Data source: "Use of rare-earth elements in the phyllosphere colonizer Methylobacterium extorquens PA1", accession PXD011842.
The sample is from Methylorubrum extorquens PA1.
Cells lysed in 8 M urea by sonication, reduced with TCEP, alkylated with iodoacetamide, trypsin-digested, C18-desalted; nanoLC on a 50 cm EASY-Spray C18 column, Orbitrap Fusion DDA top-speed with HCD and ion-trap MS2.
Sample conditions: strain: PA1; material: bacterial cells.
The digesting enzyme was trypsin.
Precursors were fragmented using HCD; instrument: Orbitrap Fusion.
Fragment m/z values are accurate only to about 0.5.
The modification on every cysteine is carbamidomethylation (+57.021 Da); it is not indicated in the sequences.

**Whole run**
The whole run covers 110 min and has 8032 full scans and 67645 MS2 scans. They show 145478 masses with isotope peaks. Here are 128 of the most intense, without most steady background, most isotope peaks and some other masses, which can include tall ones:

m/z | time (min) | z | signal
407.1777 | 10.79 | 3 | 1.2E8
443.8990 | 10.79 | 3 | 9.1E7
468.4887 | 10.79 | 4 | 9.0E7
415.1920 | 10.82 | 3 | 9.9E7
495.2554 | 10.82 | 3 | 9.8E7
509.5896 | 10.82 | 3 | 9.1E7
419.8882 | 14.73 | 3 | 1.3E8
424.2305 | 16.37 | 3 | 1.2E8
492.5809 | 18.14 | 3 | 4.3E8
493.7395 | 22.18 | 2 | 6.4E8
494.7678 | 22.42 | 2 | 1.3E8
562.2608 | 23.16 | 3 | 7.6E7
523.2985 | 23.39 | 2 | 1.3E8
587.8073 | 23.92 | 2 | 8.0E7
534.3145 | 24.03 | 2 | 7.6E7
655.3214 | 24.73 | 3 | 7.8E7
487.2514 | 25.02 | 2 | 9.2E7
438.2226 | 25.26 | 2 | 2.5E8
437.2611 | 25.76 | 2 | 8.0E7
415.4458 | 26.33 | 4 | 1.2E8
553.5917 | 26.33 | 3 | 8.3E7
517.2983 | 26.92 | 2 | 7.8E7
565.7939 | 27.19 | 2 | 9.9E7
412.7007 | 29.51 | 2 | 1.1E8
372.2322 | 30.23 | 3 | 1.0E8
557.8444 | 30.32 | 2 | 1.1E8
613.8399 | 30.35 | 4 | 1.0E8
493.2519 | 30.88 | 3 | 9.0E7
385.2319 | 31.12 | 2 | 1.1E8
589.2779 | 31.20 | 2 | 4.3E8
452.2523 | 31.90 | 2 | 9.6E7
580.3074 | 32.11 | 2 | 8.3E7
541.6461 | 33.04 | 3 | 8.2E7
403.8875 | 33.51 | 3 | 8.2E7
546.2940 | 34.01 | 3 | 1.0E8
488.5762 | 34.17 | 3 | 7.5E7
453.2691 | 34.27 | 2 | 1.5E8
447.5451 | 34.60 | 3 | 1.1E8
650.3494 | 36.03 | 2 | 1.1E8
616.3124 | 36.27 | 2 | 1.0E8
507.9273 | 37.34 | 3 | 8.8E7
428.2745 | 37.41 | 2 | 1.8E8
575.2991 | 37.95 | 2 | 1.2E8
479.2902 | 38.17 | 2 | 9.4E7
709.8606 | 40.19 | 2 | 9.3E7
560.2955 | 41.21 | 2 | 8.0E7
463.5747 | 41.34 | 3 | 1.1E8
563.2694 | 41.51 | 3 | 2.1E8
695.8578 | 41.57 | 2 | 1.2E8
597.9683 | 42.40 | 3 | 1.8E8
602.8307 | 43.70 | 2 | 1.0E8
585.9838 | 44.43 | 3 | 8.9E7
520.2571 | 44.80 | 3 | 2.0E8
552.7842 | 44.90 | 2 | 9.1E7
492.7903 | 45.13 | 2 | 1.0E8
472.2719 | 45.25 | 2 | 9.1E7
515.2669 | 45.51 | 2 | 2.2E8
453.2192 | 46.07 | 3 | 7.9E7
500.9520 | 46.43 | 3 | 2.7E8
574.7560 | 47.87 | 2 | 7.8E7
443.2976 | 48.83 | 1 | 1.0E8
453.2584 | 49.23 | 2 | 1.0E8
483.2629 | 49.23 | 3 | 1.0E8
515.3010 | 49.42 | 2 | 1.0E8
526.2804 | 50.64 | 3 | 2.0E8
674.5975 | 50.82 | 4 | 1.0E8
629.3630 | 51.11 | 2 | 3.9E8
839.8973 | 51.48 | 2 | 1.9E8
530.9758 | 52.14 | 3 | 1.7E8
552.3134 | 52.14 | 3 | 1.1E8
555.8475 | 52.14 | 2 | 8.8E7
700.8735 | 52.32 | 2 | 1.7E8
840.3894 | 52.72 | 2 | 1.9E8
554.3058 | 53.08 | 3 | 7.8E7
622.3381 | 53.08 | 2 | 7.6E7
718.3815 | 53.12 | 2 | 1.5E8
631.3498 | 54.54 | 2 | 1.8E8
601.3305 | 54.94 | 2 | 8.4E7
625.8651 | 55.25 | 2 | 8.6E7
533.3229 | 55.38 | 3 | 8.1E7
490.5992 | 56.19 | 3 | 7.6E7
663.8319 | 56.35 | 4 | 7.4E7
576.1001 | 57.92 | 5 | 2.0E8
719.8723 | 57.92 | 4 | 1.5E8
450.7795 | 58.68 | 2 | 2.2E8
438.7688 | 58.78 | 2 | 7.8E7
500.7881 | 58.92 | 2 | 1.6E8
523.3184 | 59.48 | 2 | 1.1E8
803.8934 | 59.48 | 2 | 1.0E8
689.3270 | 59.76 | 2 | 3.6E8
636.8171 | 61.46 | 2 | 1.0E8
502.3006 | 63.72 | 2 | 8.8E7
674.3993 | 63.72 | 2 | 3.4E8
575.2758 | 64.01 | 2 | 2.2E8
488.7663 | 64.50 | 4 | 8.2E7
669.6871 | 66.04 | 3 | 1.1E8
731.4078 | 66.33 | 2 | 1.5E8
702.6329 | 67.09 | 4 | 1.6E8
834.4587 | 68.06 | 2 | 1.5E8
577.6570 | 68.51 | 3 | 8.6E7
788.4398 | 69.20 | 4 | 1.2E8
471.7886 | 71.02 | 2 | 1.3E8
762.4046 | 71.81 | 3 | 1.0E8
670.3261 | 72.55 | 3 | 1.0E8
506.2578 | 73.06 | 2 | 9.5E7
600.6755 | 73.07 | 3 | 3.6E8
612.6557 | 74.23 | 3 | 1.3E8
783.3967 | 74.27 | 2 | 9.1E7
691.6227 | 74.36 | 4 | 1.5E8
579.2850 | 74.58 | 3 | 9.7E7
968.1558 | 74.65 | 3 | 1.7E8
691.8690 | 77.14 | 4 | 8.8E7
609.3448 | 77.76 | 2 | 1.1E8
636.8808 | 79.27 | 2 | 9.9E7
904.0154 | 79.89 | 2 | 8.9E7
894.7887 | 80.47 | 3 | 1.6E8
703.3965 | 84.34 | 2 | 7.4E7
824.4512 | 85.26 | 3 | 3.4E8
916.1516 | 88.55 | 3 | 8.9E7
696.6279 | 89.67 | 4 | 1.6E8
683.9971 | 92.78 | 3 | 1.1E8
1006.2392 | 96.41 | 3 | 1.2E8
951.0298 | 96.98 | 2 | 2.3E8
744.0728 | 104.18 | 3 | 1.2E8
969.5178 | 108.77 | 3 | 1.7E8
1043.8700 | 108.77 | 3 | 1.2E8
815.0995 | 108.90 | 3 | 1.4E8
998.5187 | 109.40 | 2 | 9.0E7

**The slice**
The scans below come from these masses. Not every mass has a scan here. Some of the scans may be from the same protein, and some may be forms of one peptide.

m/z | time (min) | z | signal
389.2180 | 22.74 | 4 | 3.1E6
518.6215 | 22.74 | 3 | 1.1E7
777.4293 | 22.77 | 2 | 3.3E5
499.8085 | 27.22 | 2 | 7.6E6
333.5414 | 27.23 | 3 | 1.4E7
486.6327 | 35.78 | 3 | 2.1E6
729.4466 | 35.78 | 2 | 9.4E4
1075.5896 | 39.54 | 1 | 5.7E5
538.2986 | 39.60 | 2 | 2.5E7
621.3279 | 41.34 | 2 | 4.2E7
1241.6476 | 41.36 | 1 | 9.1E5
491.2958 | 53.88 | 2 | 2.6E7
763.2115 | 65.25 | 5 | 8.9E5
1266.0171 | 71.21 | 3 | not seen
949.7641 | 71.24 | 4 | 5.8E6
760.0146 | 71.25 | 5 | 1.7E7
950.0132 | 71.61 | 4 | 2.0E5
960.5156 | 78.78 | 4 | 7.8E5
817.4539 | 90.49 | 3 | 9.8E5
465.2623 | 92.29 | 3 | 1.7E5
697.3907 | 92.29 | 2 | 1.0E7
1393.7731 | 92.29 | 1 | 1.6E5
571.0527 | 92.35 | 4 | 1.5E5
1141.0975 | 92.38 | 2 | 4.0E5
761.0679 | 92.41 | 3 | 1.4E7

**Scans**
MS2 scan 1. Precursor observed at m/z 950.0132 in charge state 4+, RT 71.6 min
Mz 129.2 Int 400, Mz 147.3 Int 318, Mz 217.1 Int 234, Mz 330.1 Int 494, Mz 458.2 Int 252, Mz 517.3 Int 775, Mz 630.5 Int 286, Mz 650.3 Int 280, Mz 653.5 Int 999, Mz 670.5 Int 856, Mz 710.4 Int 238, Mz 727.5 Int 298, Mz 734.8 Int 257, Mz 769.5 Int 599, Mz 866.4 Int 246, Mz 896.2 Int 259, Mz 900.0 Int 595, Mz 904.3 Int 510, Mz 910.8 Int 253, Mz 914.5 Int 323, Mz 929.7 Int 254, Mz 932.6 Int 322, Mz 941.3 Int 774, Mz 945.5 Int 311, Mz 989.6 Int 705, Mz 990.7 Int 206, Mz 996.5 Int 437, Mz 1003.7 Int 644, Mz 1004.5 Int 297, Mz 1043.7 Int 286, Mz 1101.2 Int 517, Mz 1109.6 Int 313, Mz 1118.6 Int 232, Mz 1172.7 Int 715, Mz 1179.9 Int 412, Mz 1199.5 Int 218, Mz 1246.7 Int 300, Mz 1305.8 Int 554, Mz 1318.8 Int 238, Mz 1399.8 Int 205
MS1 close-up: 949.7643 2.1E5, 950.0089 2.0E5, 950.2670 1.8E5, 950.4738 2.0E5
Matched peaks: [(147.3, "y1 +K"), (1109.6, "y10"), (1305.8, "y12 +PV"), (653.5, "y12(2+)"), (896.2, "y17(2+)"), (1101.2, "y22(2+)"), (910.8, "y27(3+)"), (996.5, "y30(3+) +AGE"), (1199.5, "y36(3+)"), (932.6, "b19(2+)"), (1003.7, "b21(2+) +AA"), (1179.9, "b36(3+)"), (129.2, "y1-H2O"), (734.8, "y22(3+) or b15(2+)"), (945.5, "p-H2O(4+)")]
Best candidate: LSPGDKVIAGESVDVKPGNAAPIGSMPVGTIVHNVELK isolated at M+1 (confidence 80%); alternatively something else (confidence 20%)
From: Large ribosomal subunit protein uL2 (rplB, A9W4Q4, Methylorubrum extorquens), if the peptide is right

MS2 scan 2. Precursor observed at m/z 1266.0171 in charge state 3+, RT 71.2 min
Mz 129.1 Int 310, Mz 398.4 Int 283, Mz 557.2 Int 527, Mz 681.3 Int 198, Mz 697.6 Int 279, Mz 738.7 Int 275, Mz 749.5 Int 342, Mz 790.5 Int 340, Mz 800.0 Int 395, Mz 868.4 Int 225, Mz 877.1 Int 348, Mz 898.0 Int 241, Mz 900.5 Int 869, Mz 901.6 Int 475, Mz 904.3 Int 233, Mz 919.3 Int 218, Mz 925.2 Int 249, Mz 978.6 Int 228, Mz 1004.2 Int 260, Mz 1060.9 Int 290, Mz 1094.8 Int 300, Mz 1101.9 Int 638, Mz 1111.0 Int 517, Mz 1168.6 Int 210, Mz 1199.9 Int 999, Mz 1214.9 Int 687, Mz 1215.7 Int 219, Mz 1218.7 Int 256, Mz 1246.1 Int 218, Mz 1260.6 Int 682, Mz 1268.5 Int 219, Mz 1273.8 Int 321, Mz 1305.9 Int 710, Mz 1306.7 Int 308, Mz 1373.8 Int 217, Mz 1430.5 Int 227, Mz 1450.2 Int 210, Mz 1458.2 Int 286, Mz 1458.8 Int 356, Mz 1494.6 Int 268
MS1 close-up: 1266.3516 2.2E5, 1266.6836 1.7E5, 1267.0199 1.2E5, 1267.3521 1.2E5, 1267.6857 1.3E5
Matched peaks: [(1305.9, "y12"), (1214.9, "y24(2+)"), (1458.2, "y29(2+)"), (697.6, "b7"), (1246.1, "b26(2+)"), (129.1, "y1-H2O")]
Best candidate: LSPGDKVIAGESVDVKPGNAAPIGSMPVGTIVHNVELK (confidence 60%); alternatively something else (confidence 40%)
From: Large ribosomal subunit protein uL2 (rplB, A9W4Q4, Methylorubrum extorquens), if the peptide is right

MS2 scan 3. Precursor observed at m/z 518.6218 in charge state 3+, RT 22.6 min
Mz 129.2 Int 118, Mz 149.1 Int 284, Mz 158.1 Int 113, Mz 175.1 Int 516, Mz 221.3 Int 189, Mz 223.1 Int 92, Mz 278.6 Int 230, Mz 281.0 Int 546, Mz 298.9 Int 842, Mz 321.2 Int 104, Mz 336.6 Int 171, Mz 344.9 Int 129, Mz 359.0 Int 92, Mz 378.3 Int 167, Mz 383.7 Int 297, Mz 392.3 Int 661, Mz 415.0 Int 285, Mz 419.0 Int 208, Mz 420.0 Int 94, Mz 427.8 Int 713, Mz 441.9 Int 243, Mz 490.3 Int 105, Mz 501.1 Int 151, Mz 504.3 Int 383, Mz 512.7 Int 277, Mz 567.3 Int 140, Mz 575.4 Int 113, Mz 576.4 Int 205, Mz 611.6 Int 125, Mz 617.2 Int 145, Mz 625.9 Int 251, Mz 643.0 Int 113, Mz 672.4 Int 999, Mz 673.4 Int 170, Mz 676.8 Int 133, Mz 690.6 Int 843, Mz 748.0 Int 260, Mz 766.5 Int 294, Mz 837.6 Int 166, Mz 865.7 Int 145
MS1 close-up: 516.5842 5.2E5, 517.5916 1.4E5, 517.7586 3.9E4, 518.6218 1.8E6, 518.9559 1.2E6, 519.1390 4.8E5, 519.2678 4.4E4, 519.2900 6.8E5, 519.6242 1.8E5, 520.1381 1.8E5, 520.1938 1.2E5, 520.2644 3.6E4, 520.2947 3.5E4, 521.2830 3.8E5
Matched peaks: [(175.1, "y1 +R"), (504.3, "y4 +TVE"), (575.4, "y5 +A"), (672.4, "y6 +P"), (336.6, "y6(2+)"), (278.6, "b4(2+)"), (392.3, "b6(2+) +LN"), (441.9, "b7(2+) +V"), (490.3, "b8(2+) +P"), (576.4, "b10(2+) +AT"), (625.9, "b11(2+) +V"), (690.6, "b12(2+) +E"), (158.1, "y1-NH3"), (567.3, "b10-H2O(2+)"), (129.2, "a1"), (512.7, "p-H2O(3+)"), (673.4, "y6 iso1")]
Best candidate: RRENLNVPATVER (confidence 99%)
From: Large ribosomal subunit protein uL2 (rplB, A9W4Q4, Methylorubrum extorquens)

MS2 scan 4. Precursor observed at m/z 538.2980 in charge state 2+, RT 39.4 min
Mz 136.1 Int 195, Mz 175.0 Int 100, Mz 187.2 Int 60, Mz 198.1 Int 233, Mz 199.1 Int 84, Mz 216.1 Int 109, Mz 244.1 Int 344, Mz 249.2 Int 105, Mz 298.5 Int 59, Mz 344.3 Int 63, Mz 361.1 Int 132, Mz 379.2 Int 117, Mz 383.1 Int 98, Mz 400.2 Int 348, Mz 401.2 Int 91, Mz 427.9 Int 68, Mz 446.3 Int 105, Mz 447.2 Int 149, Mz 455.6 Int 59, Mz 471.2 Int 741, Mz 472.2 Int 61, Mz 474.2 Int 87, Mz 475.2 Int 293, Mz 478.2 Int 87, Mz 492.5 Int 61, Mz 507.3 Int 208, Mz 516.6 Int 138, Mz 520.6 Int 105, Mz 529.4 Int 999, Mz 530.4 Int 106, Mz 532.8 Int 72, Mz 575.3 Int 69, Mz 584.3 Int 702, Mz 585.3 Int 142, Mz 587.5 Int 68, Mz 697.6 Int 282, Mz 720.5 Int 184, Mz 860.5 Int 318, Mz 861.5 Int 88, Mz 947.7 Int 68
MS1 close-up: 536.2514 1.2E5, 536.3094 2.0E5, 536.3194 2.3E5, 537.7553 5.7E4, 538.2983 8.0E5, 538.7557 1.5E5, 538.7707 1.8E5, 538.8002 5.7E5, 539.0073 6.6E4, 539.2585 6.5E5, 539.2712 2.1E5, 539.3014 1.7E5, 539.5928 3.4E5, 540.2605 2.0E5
Matched peaks: [(175.0, "y1 +R"), (400.2, "y3 +PQ"), (471.2, "y4 +A"), (584.3, "y5 +L"), (697.6, "y6 +I"), (860.5, "y7 +Y"), (216.1, "b2 +QS"), (379.2, "b3 +Y"), (383.1, "y3-NH3"), (198.1, "b2-H2O"), (361.1, "b3-H2O"), (474.2, "b4-H2O"), (475.2, "b4-NH3"), (529.4, "p-H2O(2+)"), (136.1, "imm(Y)"), (401.2, "y3 iso1"), (472.2, "y4 iso1"), (585.3, "y5 iso1"), (861.5, "y7 iso1")]
Best candidate: QSYILAPQR (confidence 99%)
From: Large ribosomal subunit protein uL2 (rplB, A9W4Q4, Methylorubrum extorquens)

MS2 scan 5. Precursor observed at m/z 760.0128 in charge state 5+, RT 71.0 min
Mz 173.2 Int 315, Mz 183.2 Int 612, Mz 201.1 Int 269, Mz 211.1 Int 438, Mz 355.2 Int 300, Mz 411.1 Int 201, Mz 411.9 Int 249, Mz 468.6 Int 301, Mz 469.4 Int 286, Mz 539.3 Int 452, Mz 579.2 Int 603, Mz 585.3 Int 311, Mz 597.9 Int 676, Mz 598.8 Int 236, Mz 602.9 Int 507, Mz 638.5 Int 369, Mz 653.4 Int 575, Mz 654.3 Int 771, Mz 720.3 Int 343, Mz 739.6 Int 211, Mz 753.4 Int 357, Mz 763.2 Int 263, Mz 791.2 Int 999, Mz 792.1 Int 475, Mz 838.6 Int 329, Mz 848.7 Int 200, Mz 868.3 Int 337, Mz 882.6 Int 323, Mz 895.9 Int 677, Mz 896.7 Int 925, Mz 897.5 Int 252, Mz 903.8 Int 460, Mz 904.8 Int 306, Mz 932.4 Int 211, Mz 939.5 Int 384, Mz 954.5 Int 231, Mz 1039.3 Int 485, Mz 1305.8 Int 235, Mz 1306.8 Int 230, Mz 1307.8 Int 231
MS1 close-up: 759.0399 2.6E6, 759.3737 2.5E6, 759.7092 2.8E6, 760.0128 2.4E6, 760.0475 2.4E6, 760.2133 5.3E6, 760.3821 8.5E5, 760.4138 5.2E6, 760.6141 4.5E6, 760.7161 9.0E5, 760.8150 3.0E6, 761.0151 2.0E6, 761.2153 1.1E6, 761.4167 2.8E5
Matched peaks: [(739.6, "y6"), (838.6, "y7 +V"), (1305.8, "y12"), (653.4, "y12(2+)"), (791.2, "y15(2+) +GSM"), (848.7, "y25(3+)"), (201.1, "b2 +LS"), (355.2, "b4 +PG"), (932.4, "b19(2+)"), (896.7, "b28(3+)"), (183.2, "b2-H2O"), (173.2, "a2"), (1306.8, "y12 iso1")]
Best candidate: LSPGDKVIAGESVDVKPGNAAPIGSMPVGTIVHNVELK (confidence 90%)
From: Large ribosomal subunit protein uL2 (rplB, A9W4Q4, Methylorubrum extorquens)

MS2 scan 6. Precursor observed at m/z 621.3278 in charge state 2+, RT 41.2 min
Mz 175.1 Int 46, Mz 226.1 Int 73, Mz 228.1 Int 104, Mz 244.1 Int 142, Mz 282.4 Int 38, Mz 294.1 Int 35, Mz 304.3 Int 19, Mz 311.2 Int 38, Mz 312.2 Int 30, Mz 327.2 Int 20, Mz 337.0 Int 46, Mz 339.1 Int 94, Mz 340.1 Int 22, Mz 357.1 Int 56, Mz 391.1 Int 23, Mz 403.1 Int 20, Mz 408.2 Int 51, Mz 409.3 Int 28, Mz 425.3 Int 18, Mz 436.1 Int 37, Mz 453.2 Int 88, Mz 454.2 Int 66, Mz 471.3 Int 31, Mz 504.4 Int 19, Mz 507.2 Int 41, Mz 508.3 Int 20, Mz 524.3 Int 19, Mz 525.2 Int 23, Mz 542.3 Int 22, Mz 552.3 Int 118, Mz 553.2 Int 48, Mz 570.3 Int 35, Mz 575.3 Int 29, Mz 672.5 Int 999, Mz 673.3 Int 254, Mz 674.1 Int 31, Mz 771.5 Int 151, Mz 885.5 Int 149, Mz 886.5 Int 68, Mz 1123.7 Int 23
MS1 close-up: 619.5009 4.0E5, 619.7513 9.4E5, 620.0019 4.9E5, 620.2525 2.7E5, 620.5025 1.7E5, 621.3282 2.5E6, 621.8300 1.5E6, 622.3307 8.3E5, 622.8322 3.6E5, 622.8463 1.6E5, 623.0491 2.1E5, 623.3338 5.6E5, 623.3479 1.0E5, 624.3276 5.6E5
Relative to scan 3, this peptide measures about 312.20 Da lighter. Recurring here: scan 3's y1, y4, y5 and y6.
Matched peaks: [(175.1, "y1 +R"), (304.3, "y2 +E"), (504.4, "y4 +TV"), (575.3, "y5 +A"), (672.5, "y6 +P"), (771.5, "y7 +V"), (885.5, "y8 +N"), (244.1, "b2 +EN"), (357.1, "b3 +L"), (471.3, "b4 +N"), (570.3, "b5 +V"), (226.1, "b2-H2O"), (339.1, "b3-H2O"), (453.2, "b4-H2O"), (552.3, "b5-H2O"), (542.3, "a5"), (673.3, "y6 iso1"), (886.5, "y8 iso1")]
Best candidate: ENLNVPATVER (confidence 99%)
From: Large ribosomal subunit protein uL2 (rplB, A9W4Q4, Methylorubrum extorquens)

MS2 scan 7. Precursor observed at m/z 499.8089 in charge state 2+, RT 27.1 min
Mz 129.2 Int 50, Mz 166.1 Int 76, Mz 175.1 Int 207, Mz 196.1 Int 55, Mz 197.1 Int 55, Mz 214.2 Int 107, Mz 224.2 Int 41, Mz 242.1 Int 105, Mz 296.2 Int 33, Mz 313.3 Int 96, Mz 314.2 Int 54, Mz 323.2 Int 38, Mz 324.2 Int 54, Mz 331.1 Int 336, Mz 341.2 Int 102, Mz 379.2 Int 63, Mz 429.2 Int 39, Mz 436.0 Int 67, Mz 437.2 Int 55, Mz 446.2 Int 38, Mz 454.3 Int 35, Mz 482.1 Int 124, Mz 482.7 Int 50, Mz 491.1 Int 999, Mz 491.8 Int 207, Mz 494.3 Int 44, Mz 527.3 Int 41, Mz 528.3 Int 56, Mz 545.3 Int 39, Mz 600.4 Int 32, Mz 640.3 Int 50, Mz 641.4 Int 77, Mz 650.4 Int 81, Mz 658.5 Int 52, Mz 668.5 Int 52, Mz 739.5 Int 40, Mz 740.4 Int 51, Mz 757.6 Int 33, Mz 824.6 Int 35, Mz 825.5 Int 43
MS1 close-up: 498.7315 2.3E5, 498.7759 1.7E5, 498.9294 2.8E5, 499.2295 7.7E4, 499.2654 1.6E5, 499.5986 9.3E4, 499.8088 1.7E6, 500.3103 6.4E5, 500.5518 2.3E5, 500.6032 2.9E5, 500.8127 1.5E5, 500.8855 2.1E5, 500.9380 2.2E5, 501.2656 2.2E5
Matched peaks: [(175.1, "y1 +R"), (331.1, "y2 +R"), (446.2, "y3 +D"), (545.3, "y4 +V"), (658.5, "y5 +L"), (757.6, "y6 +V"), (242.1, "b2 +QL"), (341.2, "b3 +V"), (454.3, "b4 +L"), (668.5, "b6 +VD"), (824.6, "b7 +R"), (429.2, "y3-NH3"), (527.3, "y4-H2O"), (528.3, "y4-NH3"), (641.4, "y5-NH3"), (739.5, "y6-H2O"), (740.4, "y6-NH3"), (224.2, "b2-H2O"), (323.2, "b3-H2O"), (324.2, "b3-NH3"), (650.4, "b6-H2O"), (214.2, "a2"), (313.3, "a3 or y2-H2O"), (491.1, "p-H2O(2+)"), (491.8, "p-NH3(2+)")]
Best candidate: QLVLVDRR (confidence 99%)
From: Large ribosomal subunit protein uL2 (rplB, A9W4Q4, Methylorubrum extorquens)

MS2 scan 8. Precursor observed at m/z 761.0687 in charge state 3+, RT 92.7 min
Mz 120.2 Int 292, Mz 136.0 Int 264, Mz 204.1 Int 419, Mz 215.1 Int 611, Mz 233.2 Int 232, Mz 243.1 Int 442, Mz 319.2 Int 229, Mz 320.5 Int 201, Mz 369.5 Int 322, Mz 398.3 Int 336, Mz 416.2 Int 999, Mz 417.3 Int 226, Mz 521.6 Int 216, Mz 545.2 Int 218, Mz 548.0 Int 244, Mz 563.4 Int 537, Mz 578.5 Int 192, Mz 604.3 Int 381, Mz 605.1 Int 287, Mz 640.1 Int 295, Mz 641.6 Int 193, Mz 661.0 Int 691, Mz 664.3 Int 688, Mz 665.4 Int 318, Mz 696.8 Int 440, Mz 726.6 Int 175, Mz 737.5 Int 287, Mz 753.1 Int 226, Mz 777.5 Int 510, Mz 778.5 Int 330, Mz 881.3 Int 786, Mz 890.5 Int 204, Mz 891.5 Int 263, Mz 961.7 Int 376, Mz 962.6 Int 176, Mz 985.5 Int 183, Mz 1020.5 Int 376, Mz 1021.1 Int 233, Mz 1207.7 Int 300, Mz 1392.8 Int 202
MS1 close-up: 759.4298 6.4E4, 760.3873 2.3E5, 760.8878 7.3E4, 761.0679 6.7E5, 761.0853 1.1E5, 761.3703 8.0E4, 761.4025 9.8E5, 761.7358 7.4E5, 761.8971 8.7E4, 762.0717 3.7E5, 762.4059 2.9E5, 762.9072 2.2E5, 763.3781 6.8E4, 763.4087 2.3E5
Matched peaks: [(204.1, "y2 +GK"), (319.2, "y3 +D"), (416.2, "y4 +P"), (563.4, "y5 +F"), (664.3, "y6 +T"), (777.5, "y7 +I"), (890.5, "y8 +L"), (961.7, "y9 +A"), (881.3, "y16(2+)"), (1020.5, "y18(2+) +YD"), (243.1, "b2 +IE"), (1207.7, "b10"), (604.3, "b10(2+)"), (661.0, "b11(2+) +I"), (696.8, "b12(2+) +A"), (753.1, "b13(2+) +L"), (398.3, "y4-H2O"), (215.1, "a2"), (120.2, "imm(F)"), (136.0, "imm(Y)"), (417.3, "y4 iso1"), (665.4, "y6 iso1"), (778.5, "y7 iso1"), (962.6, "y9 iso1")]
Best candidate: IEYDPNRTAFIALITFPDGK (confidence 99%)
From: Large ribosomal subunit protein uL2 (rplB, A9W4Q4, Methylorubrum extorquens)

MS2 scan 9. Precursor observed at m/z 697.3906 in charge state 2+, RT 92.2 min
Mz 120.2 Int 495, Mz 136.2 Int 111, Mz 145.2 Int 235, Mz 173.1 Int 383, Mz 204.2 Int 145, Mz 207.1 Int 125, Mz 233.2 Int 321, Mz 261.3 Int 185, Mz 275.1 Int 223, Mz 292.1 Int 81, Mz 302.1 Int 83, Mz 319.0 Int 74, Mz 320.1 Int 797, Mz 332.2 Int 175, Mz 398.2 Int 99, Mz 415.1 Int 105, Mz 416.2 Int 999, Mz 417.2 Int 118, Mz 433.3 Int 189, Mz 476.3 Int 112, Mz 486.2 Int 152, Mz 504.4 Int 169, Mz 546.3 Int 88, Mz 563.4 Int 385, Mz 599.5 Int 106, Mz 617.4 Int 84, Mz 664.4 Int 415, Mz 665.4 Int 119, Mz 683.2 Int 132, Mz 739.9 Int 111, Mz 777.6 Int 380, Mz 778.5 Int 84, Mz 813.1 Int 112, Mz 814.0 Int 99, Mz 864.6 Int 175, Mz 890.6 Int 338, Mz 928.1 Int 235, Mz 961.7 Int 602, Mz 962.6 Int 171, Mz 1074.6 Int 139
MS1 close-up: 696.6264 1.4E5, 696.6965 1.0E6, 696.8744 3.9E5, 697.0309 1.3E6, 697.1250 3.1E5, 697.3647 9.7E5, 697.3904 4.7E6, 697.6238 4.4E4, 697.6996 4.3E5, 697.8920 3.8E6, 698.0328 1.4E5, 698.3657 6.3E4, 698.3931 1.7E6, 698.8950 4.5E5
Relative to scan 8, the neutral mass is about 887.42 Da lighter. The peaks in common include that scan's y2, y4, y5, y6, y7, y8 and y9. Moved by the same mass: scan 8's b10 to 320.1 (b3 here).
Matched peaks: [(204.2, "y2 +GK"), (416.2, "y4 +PD"), (563.4, "y5 +F"), (664.4, "y6 +T"), (777.6, "y7 +I"), (890.6, "y8 +L"), (961.7, "y9 +A"), (1074.6, "y10 +I"), (173.1, "b2 +TA"), (320.1, "b3 +F"), (433.3, "b4 +I"), (504.4, "b5 +A"), (617.4, "b6 +L"), (398.2, "y4-H2O"), (546.3, "y5-NH3"), (415.1, "b4-H2O"), (599.5, "b6-H2O"), (145.2, "a2"), (292.1, "a3"), (476.3, "a5"), (302.1, "y3-NH3 or b3-H2O"), (120.2, "imm(F)"), (417.2, "y4 iso1"), (665.4, "y6 iso1"), (778.5, "y7 iso1"), (962.6, "y9 iso1")]
Best candidate: TAFIALITFPDGK (confidence 99%)
From: Large ribosomal subunit protein uL2 (rplB, A9W4Q4, Methylorubrum extorquens)

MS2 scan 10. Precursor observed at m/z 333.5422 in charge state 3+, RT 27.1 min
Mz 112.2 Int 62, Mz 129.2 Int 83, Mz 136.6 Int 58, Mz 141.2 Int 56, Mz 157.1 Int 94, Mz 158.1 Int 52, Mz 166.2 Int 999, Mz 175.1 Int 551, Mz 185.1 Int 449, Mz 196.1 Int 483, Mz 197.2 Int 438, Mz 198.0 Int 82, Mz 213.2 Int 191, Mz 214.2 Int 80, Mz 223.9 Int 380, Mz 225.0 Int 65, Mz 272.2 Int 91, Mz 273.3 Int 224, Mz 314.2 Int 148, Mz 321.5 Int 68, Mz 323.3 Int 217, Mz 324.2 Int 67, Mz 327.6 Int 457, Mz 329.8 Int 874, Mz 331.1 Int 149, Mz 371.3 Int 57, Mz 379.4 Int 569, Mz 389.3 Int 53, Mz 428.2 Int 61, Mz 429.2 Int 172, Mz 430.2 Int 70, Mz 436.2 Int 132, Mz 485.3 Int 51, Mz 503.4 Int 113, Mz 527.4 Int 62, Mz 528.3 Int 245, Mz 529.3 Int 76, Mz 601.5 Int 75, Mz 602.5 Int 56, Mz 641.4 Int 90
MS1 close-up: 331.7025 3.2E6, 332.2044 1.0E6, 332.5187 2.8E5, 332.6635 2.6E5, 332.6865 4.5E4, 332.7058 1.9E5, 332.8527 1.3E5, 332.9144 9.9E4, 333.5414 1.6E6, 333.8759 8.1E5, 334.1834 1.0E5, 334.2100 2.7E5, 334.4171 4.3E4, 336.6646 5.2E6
Matched peaks: [(175.1, "y1 +R"), (331.1, "y2 +R"), (166.2, "y2(2+)"), (223.9, "y3(2+) +D"), (273.3, "y4(2+) +V"), (329.8, "y5(2+) +L"), (379.4, "y6(2+) +V"), (157.1, "y1-H2O"), (314.2, "y2-NH3"), (428.2, "y3-H2O"), (429.2, "y3-NH3"), (528.3, "y4-NH3"), (641.4, "y5-NH3"), (323.3, "b3-H2O"), (436.2, "y7(2+) or b4-H2O"), (327.6, "p-H2O(3+)"), (430.2, "y3-NH3 iso1"), (529.3, "y4-NH3 iso1")]
Best candidate: QLVLVDRR (confidence 99%)
From: Large ribosomal subunit protein uL2 (rplB, A9W4Q4, Methylorubrum extorquens)

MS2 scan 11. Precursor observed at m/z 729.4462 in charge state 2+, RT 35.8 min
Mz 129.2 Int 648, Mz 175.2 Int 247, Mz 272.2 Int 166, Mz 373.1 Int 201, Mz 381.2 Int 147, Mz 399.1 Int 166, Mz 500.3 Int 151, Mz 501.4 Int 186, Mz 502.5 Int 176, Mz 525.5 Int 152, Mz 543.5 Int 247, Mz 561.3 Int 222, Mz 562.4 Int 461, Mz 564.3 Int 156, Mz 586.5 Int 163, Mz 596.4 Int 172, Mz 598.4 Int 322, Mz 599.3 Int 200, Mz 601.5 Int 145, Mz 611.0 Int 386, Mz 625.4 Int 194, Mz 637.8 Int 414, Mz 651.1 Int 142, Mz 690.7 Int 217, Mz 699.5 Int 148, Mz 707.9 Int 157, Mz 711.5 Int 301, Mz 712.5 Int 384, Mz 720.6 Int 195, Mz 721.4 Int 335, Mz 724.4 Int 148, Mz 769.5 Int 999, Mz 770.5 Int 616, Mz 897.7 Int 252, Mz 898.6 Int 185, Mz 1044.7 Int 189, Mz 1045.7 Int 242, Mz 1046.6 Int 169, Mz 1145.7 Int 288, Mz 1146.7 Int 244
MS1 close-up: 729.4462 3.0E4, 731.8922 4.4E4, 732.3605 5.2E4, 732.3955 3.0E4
Matched peaks: [(175.2, "y1 +R"), (769.5, "y7"), (897.7, "y8 +K"), (1044.7, "y9 +F"), (1145.7, "y10 +T"), (637.8, "y11(2+) +K"), (561.3, "b5"), (564.3, "y10-H2O(2+)"), (720.6, "p-H2O(2+)"), (721.4, "p-NH3(2+)"), (770.5, "y7 iso1"), (898.6, "y8 iso1"), (1146.7, "y10 iso1")]
Best candidate: ALKTFKPVTPSLR (confidence 99%)
From: Large ribosomal subunit protein uL2 (rplB, A9W4Q4, Methylorubrum extorquens)

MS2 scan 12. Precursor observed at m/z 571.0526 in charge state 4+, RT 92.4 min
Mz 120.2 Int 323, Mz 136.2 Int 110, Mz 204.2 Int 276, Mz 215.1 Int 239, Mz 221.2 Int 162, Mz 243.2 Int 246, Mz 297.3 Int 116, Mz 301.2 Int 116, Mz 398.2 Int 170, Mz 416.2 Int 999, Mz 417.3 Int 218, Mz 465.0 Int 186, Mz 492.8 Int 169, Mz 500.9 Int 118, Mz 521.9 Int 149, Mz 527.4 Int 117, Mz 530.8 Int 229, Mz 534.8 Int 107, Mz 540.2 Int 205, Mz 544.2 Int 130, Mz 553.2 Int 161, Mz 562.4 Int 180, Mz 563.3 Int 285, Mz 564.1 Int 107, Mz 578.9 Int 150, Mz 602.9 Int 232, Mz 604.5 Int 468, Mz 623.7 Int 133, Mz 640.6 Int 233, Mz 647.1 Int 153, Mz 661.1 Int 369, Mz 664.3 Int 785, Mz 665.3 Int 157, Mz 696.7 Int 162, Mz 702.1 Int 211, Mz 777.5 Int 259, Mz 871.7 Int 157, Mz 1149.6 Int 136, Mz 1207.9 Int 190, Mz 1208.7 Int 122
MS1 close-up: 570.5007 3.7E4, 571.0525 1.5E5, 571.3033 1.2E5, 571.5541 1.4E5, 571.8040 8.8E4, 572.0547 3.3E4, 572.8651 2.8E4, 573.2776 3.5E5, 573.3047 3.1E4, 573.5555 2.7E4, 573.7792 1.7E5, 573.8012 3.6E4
Same neutral mass as scan 8, in a different charge state and at about the same time. The peaks in common include scan 8's b10(2+), b11(2+), b12(2+), y2, y4, y5, y6 and y7.
Matched peaks: [(204.2, "y2 +GK"), (416.2, "y4 +PD"), (563.3, "y5 +F"), (664.3, "y6 +T"), (777.5, "y7 +I"), (647.1, "y12(2+)"), (243.2, "b2 +IE"), (530.8, "b9(2+)"), (604.5, "b10(2+) +F"), (661.1, "b11(2+) +I"), (696.7, "b12(2+) +A"), (301.2, "y3-H2O"), (398.2, "y4-H2O"), (215.1, "a2"), (120.2, "imm(F)"), (136.2, "imm(Y)"), (417.3, "y4 iso1"), (564.1, "y5 iso1"), (665.3, "y6 iso1")]
Best candidate: IEYDPNRTAFIALITFPDGK (confidence 99%)
From: Large ribosomal subunit protein uL2 (rplB, A9W4Q4, Methylorubrum extorquens)

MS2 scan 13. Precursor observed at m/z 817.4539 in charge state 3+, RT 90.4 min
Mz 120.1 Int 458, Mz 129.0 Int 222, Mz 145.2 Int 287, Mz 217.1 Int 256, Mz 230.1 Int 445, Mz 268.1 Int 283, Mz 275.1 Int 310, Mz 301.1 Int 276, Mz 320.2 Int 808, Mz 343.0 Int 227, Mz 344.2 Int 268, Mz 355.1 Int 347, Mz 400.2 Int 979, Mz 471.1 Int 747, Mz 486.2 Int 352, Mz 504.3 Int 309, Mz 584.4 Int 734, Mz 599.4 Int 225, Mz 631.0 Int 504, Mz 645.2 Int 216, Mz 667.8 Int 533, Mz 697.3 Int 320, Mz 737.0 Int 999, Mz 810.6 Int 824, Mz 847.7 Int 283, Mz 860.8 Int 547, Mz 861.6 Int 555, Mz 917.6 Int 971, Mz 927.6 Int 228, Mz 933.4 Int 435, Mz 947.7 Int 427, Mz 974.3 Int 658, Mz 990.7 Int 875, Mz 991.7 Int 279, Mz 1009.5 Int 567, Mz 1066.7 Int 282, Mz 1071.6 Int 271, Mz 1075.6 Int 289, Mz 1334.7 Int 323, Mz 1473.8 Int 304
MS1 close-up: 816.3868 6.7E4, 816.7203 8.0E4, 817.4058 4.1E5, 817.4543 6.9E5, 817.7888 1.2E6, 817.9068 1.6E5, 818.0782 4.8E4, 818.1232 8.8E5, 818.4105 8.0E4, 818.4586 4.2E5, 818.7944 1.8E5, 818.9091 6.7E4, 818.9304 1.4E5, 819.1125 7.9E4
Relative to scan 4, this peptide measures about 1374.76 Da heavier. Recurring here: scan 4's y3, y4, y5 and y6.
Matched peaks: [(400.2, "y3 +PQR"), (471.1, "y4 +A"), (584.4, "y5 +L"), (697.3, "y6 +I"), (947.7, "y8 +SY"), (631.0, "y11(2+) +GKQ"), (737.0, "y13(2+) +PD"), (810.6, "y14(2+) +F"), (917.6, "y16(2+) +IT"), (974.3, "y17(2+) +L"), (1009.5, "y18(2+) +A"), (320.2, "b3 +TAF"), (217.1, "b4(2+) +I"), (504.3, "b5 +A"), (990.7, "b18(2+)"), (599.4, "b6-H2O"), (145.2, "a2"), (860.8, "y15(2+) or y7"), (1075.6, "y9 or b10"), (120.1, "imm(F)")]
Best candidate: TAFIALITFPDGKQSYILAPQR (confidence 99%)
From: Large ribosomal subunit protein uL2 (rplB, A9W4Q4, Methylorubrum extorquens)

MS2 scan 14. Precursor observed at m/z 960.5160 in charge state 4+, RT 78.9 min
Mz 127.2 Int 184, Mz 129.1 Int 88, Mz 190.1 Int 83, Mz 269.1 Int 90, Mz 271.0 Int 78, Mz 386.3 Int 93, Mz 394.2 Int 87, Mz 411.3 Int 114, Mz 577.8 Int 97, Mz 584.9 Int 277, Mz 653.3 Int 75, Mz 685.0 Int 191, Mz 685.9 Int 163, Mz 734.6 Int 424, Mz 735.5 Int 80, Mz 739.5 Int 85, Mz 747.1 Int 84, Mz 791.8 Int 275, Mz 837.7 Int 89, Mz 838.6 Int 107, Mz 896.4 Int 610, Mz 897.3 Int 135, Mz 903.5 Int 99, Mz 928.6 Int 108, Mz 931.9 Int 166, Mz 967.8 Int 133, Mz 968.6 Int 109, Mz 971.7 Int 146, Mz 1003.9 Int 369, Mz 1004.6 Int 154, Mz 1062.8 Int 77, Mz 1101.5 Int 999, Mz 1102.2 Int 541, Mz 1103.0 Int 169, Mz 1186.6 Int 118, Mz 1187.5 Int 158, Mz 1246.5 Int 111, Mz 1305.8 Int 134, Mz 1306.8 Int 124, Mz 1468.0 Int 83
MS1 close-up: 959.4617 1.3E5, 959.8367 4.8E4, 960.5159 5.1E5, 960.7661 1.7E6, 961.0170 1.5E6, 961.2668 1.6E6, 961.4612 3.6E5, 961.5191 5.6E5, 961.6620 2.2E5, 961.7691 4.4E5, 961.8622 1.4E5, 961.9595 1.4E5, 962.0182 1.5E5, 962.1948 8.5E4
Matched peaks: [(739.5, "y6"), (838.6, "y7 +V"), (1305.8, "y12"), (653.3, "y12(2+)"), (931.9, "y18(2+)"), (1101.5, "y22(2+)"), (1186.6, "y23(2+) +K[Carbamyl]"), (791.8, "y23(3+)"), (577.8, "b12(2+)"), (685.0, "b14(2+) +VD"), (1468.0, "b15 +V"), (129.1, "y1-H2O"), (734.6, "b15(2+) or y22(3+)"), (1306.8, "y12 iso1")]
Best candidate: LSPGDKVIAGESVDVK[Carbamyl]PGNAAPIGSMPVGTIVHNVELK (confidence 30%); alternatively [Carbamyl]-LSPGDKVIAGESVDVKPGNAAPIGSMPVGTIVHNVELK (confidence 10%); alternatively something else (confidence 60%)
From: Large ribosomal subunit protein uL2 (rplB, A9W4Q4, Methylorubrum extorquens), if the peptide is right

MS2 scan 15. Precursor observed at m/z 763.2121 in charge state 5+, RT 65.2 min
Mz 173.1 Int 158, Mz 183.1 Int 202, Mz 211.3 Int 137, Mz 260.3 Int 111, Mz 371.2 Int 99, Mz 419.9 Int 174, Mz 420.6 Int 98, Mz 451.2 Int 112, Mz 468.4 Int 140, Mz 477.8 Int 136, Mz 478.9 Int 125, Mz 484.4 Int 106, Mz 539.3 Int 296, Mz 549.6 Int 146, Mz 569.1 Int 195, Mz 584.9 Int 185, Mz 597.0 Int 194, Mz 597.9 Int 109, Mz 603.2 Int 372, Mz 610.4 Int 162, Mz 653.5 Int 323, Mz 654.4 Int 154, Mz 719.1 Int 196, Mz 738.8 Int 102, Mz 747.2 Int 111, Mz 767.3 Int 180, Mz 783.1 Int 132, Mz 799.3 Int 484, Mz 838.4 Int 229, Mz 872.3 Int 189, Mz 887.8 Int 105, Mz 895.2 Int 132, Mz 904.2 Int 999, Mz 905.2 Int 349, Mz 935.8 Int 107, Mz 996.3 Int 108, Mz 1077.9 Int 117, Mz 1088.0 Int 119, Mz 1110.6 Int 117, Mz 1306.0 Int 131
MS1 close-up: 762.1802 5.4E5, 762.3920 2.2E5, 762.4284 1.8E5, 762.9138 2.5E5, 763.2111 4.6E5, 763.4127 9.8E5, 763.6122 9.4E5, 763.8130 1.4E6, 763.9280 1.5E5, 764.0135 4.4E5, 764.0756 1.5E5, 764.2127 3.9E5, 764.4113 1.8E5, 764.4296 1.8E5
Compared with scan 5, the neutral mass is about 16.00 Da heavier. Shared peaks include scan 5's y7, y12 and y12(2+). Moved by the same mass, divided by the ion's charge: scan 5's y15(2+) to 799.3.
Matched peaks: [(260.3, "y2 +LK"), (838.4, "y7"), (419.9, "y7(2+)"), (1306.0, "y12"), (653.5, "y12(2+)"), (799.3, "y15(2+) +GSM[Oxidation]"), (904.2, "y17(2+) +PI"), (371.2, "y3-H2O"), (183.1, "b2-H2O"), (173.1, "a2")]
Best candidate: LSPGDKVIAGESVDVKPGNAAPIGSM[Oxidation]PVGTIVHNVELK (confidence 60%); alternatively something else (confidence 40%)
From: Large ribosomal subunit protein uL2 (rplB, A9W4Q4, Methylorubrum extorquens), if the peptide is right

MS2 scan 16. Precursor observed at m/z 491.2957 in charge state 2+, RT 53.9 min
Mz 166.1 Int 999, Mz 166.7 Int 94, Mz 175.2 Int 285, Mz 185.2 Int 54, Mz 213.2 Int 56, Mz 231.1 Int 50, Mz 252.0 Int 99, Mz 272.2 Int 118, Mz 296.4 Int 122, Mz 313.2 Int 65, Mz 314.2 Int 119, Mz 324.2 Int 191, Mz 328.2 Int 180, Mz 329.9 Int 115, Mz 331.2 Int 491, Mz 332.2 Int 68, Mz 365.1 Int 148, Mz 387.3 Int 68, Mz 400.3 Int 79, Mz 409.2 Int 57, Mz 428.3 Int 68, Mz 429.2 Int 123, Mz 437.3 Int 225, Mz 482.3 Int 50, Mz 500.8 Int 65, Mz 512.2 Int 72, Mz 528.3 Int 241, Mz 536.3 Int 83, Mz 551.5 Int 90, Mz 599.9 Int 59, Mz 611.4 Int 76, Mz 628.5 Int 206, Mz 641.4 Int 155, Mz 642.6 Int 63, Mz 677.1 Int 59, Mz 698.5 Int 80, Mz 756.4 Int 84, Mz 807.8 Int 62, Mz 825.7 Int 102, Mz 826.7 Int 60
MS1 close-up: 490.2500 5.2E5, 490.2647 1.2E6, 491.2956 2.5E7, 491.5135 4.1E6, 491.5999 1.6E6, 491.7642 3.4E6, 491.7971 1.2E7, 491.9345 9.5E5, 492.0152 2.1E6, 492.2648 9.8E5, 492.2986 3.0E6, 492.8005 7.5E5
Relative to scan 7, the neutral mass is about 17.03 Da lighter. Recurring here: scan 7's y1 and y2. Moved by the same mass: scan 7's b3 to 324.2, b4 to 437.3.
Matched peaks: [(175.2, "y1 +R"), (331.2, "y2 +R"), (329.9, "y5(2+) +LVD"), (324.2, "b3 +[Gln->pyro-Glu]-QLV"), (437.3, "b4 +L"), (536.3, "b5 +V"), (313.2, "y2-H2O"), (314.2, "y2-NH3"), (428.3, "y3-H2O"), (429.2, "y3-NH3"), (528.3, "y4-NH3"), (641.4, "y5-NH3"), (409.2, "a4"), (482.3, "p-H2O(2+)"), (642.6, "y5-NH3 iso1")]
Best candidate: [Gln->pyro-Glu]-QLVLVDRR (confidence 99%)
From: Large ribosomal subunit protein uL2 (rplB, A9W4Q4, Methylorubrum extorquens)

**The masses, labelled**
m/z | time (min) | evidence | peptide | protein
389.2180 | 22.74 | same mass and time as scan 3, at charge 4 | RRENLNVPATVER | rplB
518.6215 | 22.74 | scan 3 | RRENLNVPATVER | rplB
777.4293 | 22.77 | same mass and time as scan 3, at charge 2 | RRENLNVPATVER | rplB
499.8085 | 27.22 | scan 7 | QLVLVDRR | rplB
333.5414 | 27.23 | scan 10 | QLVLVDRR | rplB
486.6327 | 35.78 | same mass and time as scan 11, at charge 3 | ALKTFKPVTPSLR | rplB
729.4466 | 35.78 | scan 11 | ALKTFKPVTPSLR | rplB
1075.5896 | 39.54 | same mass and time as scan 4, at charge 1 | QSYILAPQR | rplB
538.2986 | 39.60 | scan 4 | QSYILAPQR | rplB
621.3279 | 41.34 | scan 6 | ENLNVPATVER | rplB
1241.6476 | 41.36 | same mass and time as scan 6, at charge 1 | ENLNVPATVER | rplB
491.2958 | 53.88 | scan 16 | [Gln->pyro-Glu]-QLVLVDRR | rplB
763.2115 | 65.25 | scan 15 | LSPGDKVIAGESVDVKPGNAAPIGSM[Oxidation]PVGTIVHNVELK (uncertain) | rplB, if the peptide is right
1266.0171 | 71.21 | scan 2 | LSPGDKVIAGESVDVKPGNAAPIGSMPVGTIVHNVELK (uncertain) | rplB, if the peptide is right
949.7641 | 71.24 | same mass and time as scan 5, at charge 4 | LSPGDKVIAGESVDVKPGNAAPIGSMPVGTIVHNVELK | rplB
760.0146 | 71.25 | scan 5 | LSPGDKVIAGESVDVKPGNAAPIGSMPVGTIVHNVELK | rplB
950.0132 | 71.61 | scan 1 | LSPGDKVIAGESVDVKPGNAAPIGSMPVGTIVHNVELK isolated at M+1 (uncertain) | rplB, if the peptide is right
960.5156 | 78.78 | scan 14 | LSPGDKVIAGESVDVK[Carbamyl]PGNAAPIGSMPVGTIVHNVELK (only a guess) | rplB, if the peptide is right
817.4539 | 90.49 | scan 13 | TAFIALITFPDGKQSYILAPQR | rplB
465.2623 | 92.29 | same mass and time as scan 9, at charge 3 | TAFIALITFPDGK | rplB
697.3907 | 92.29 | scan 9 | TAFIALITFPDGK | rplB
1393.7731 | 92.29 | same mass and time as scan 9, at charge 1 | TAFIALITFPDGK | rplB
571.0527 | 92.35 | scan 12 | IEYDPNRTAFIALITFPDGK | rplB
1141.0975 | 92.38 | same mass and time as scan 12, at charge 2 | IEYDPNRTAFIALITFPDGK | rplB
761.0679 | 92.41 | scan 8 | IEYDPNRTAFIALITFPDGK | rplB

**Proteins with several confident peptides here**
- Scans 3, 4, 5, 6, 7, 8, 9, 10, 11, 12, 13 and 16: 9 peptides of Large ribosomal subunit protein uL2 (rplB, A9W4Q4, Methylorubrum extorquens). These scans cover residues 2-22 and 69-148 of its 278 residues. Scans 1, 2, 14 and 15 may belong here too.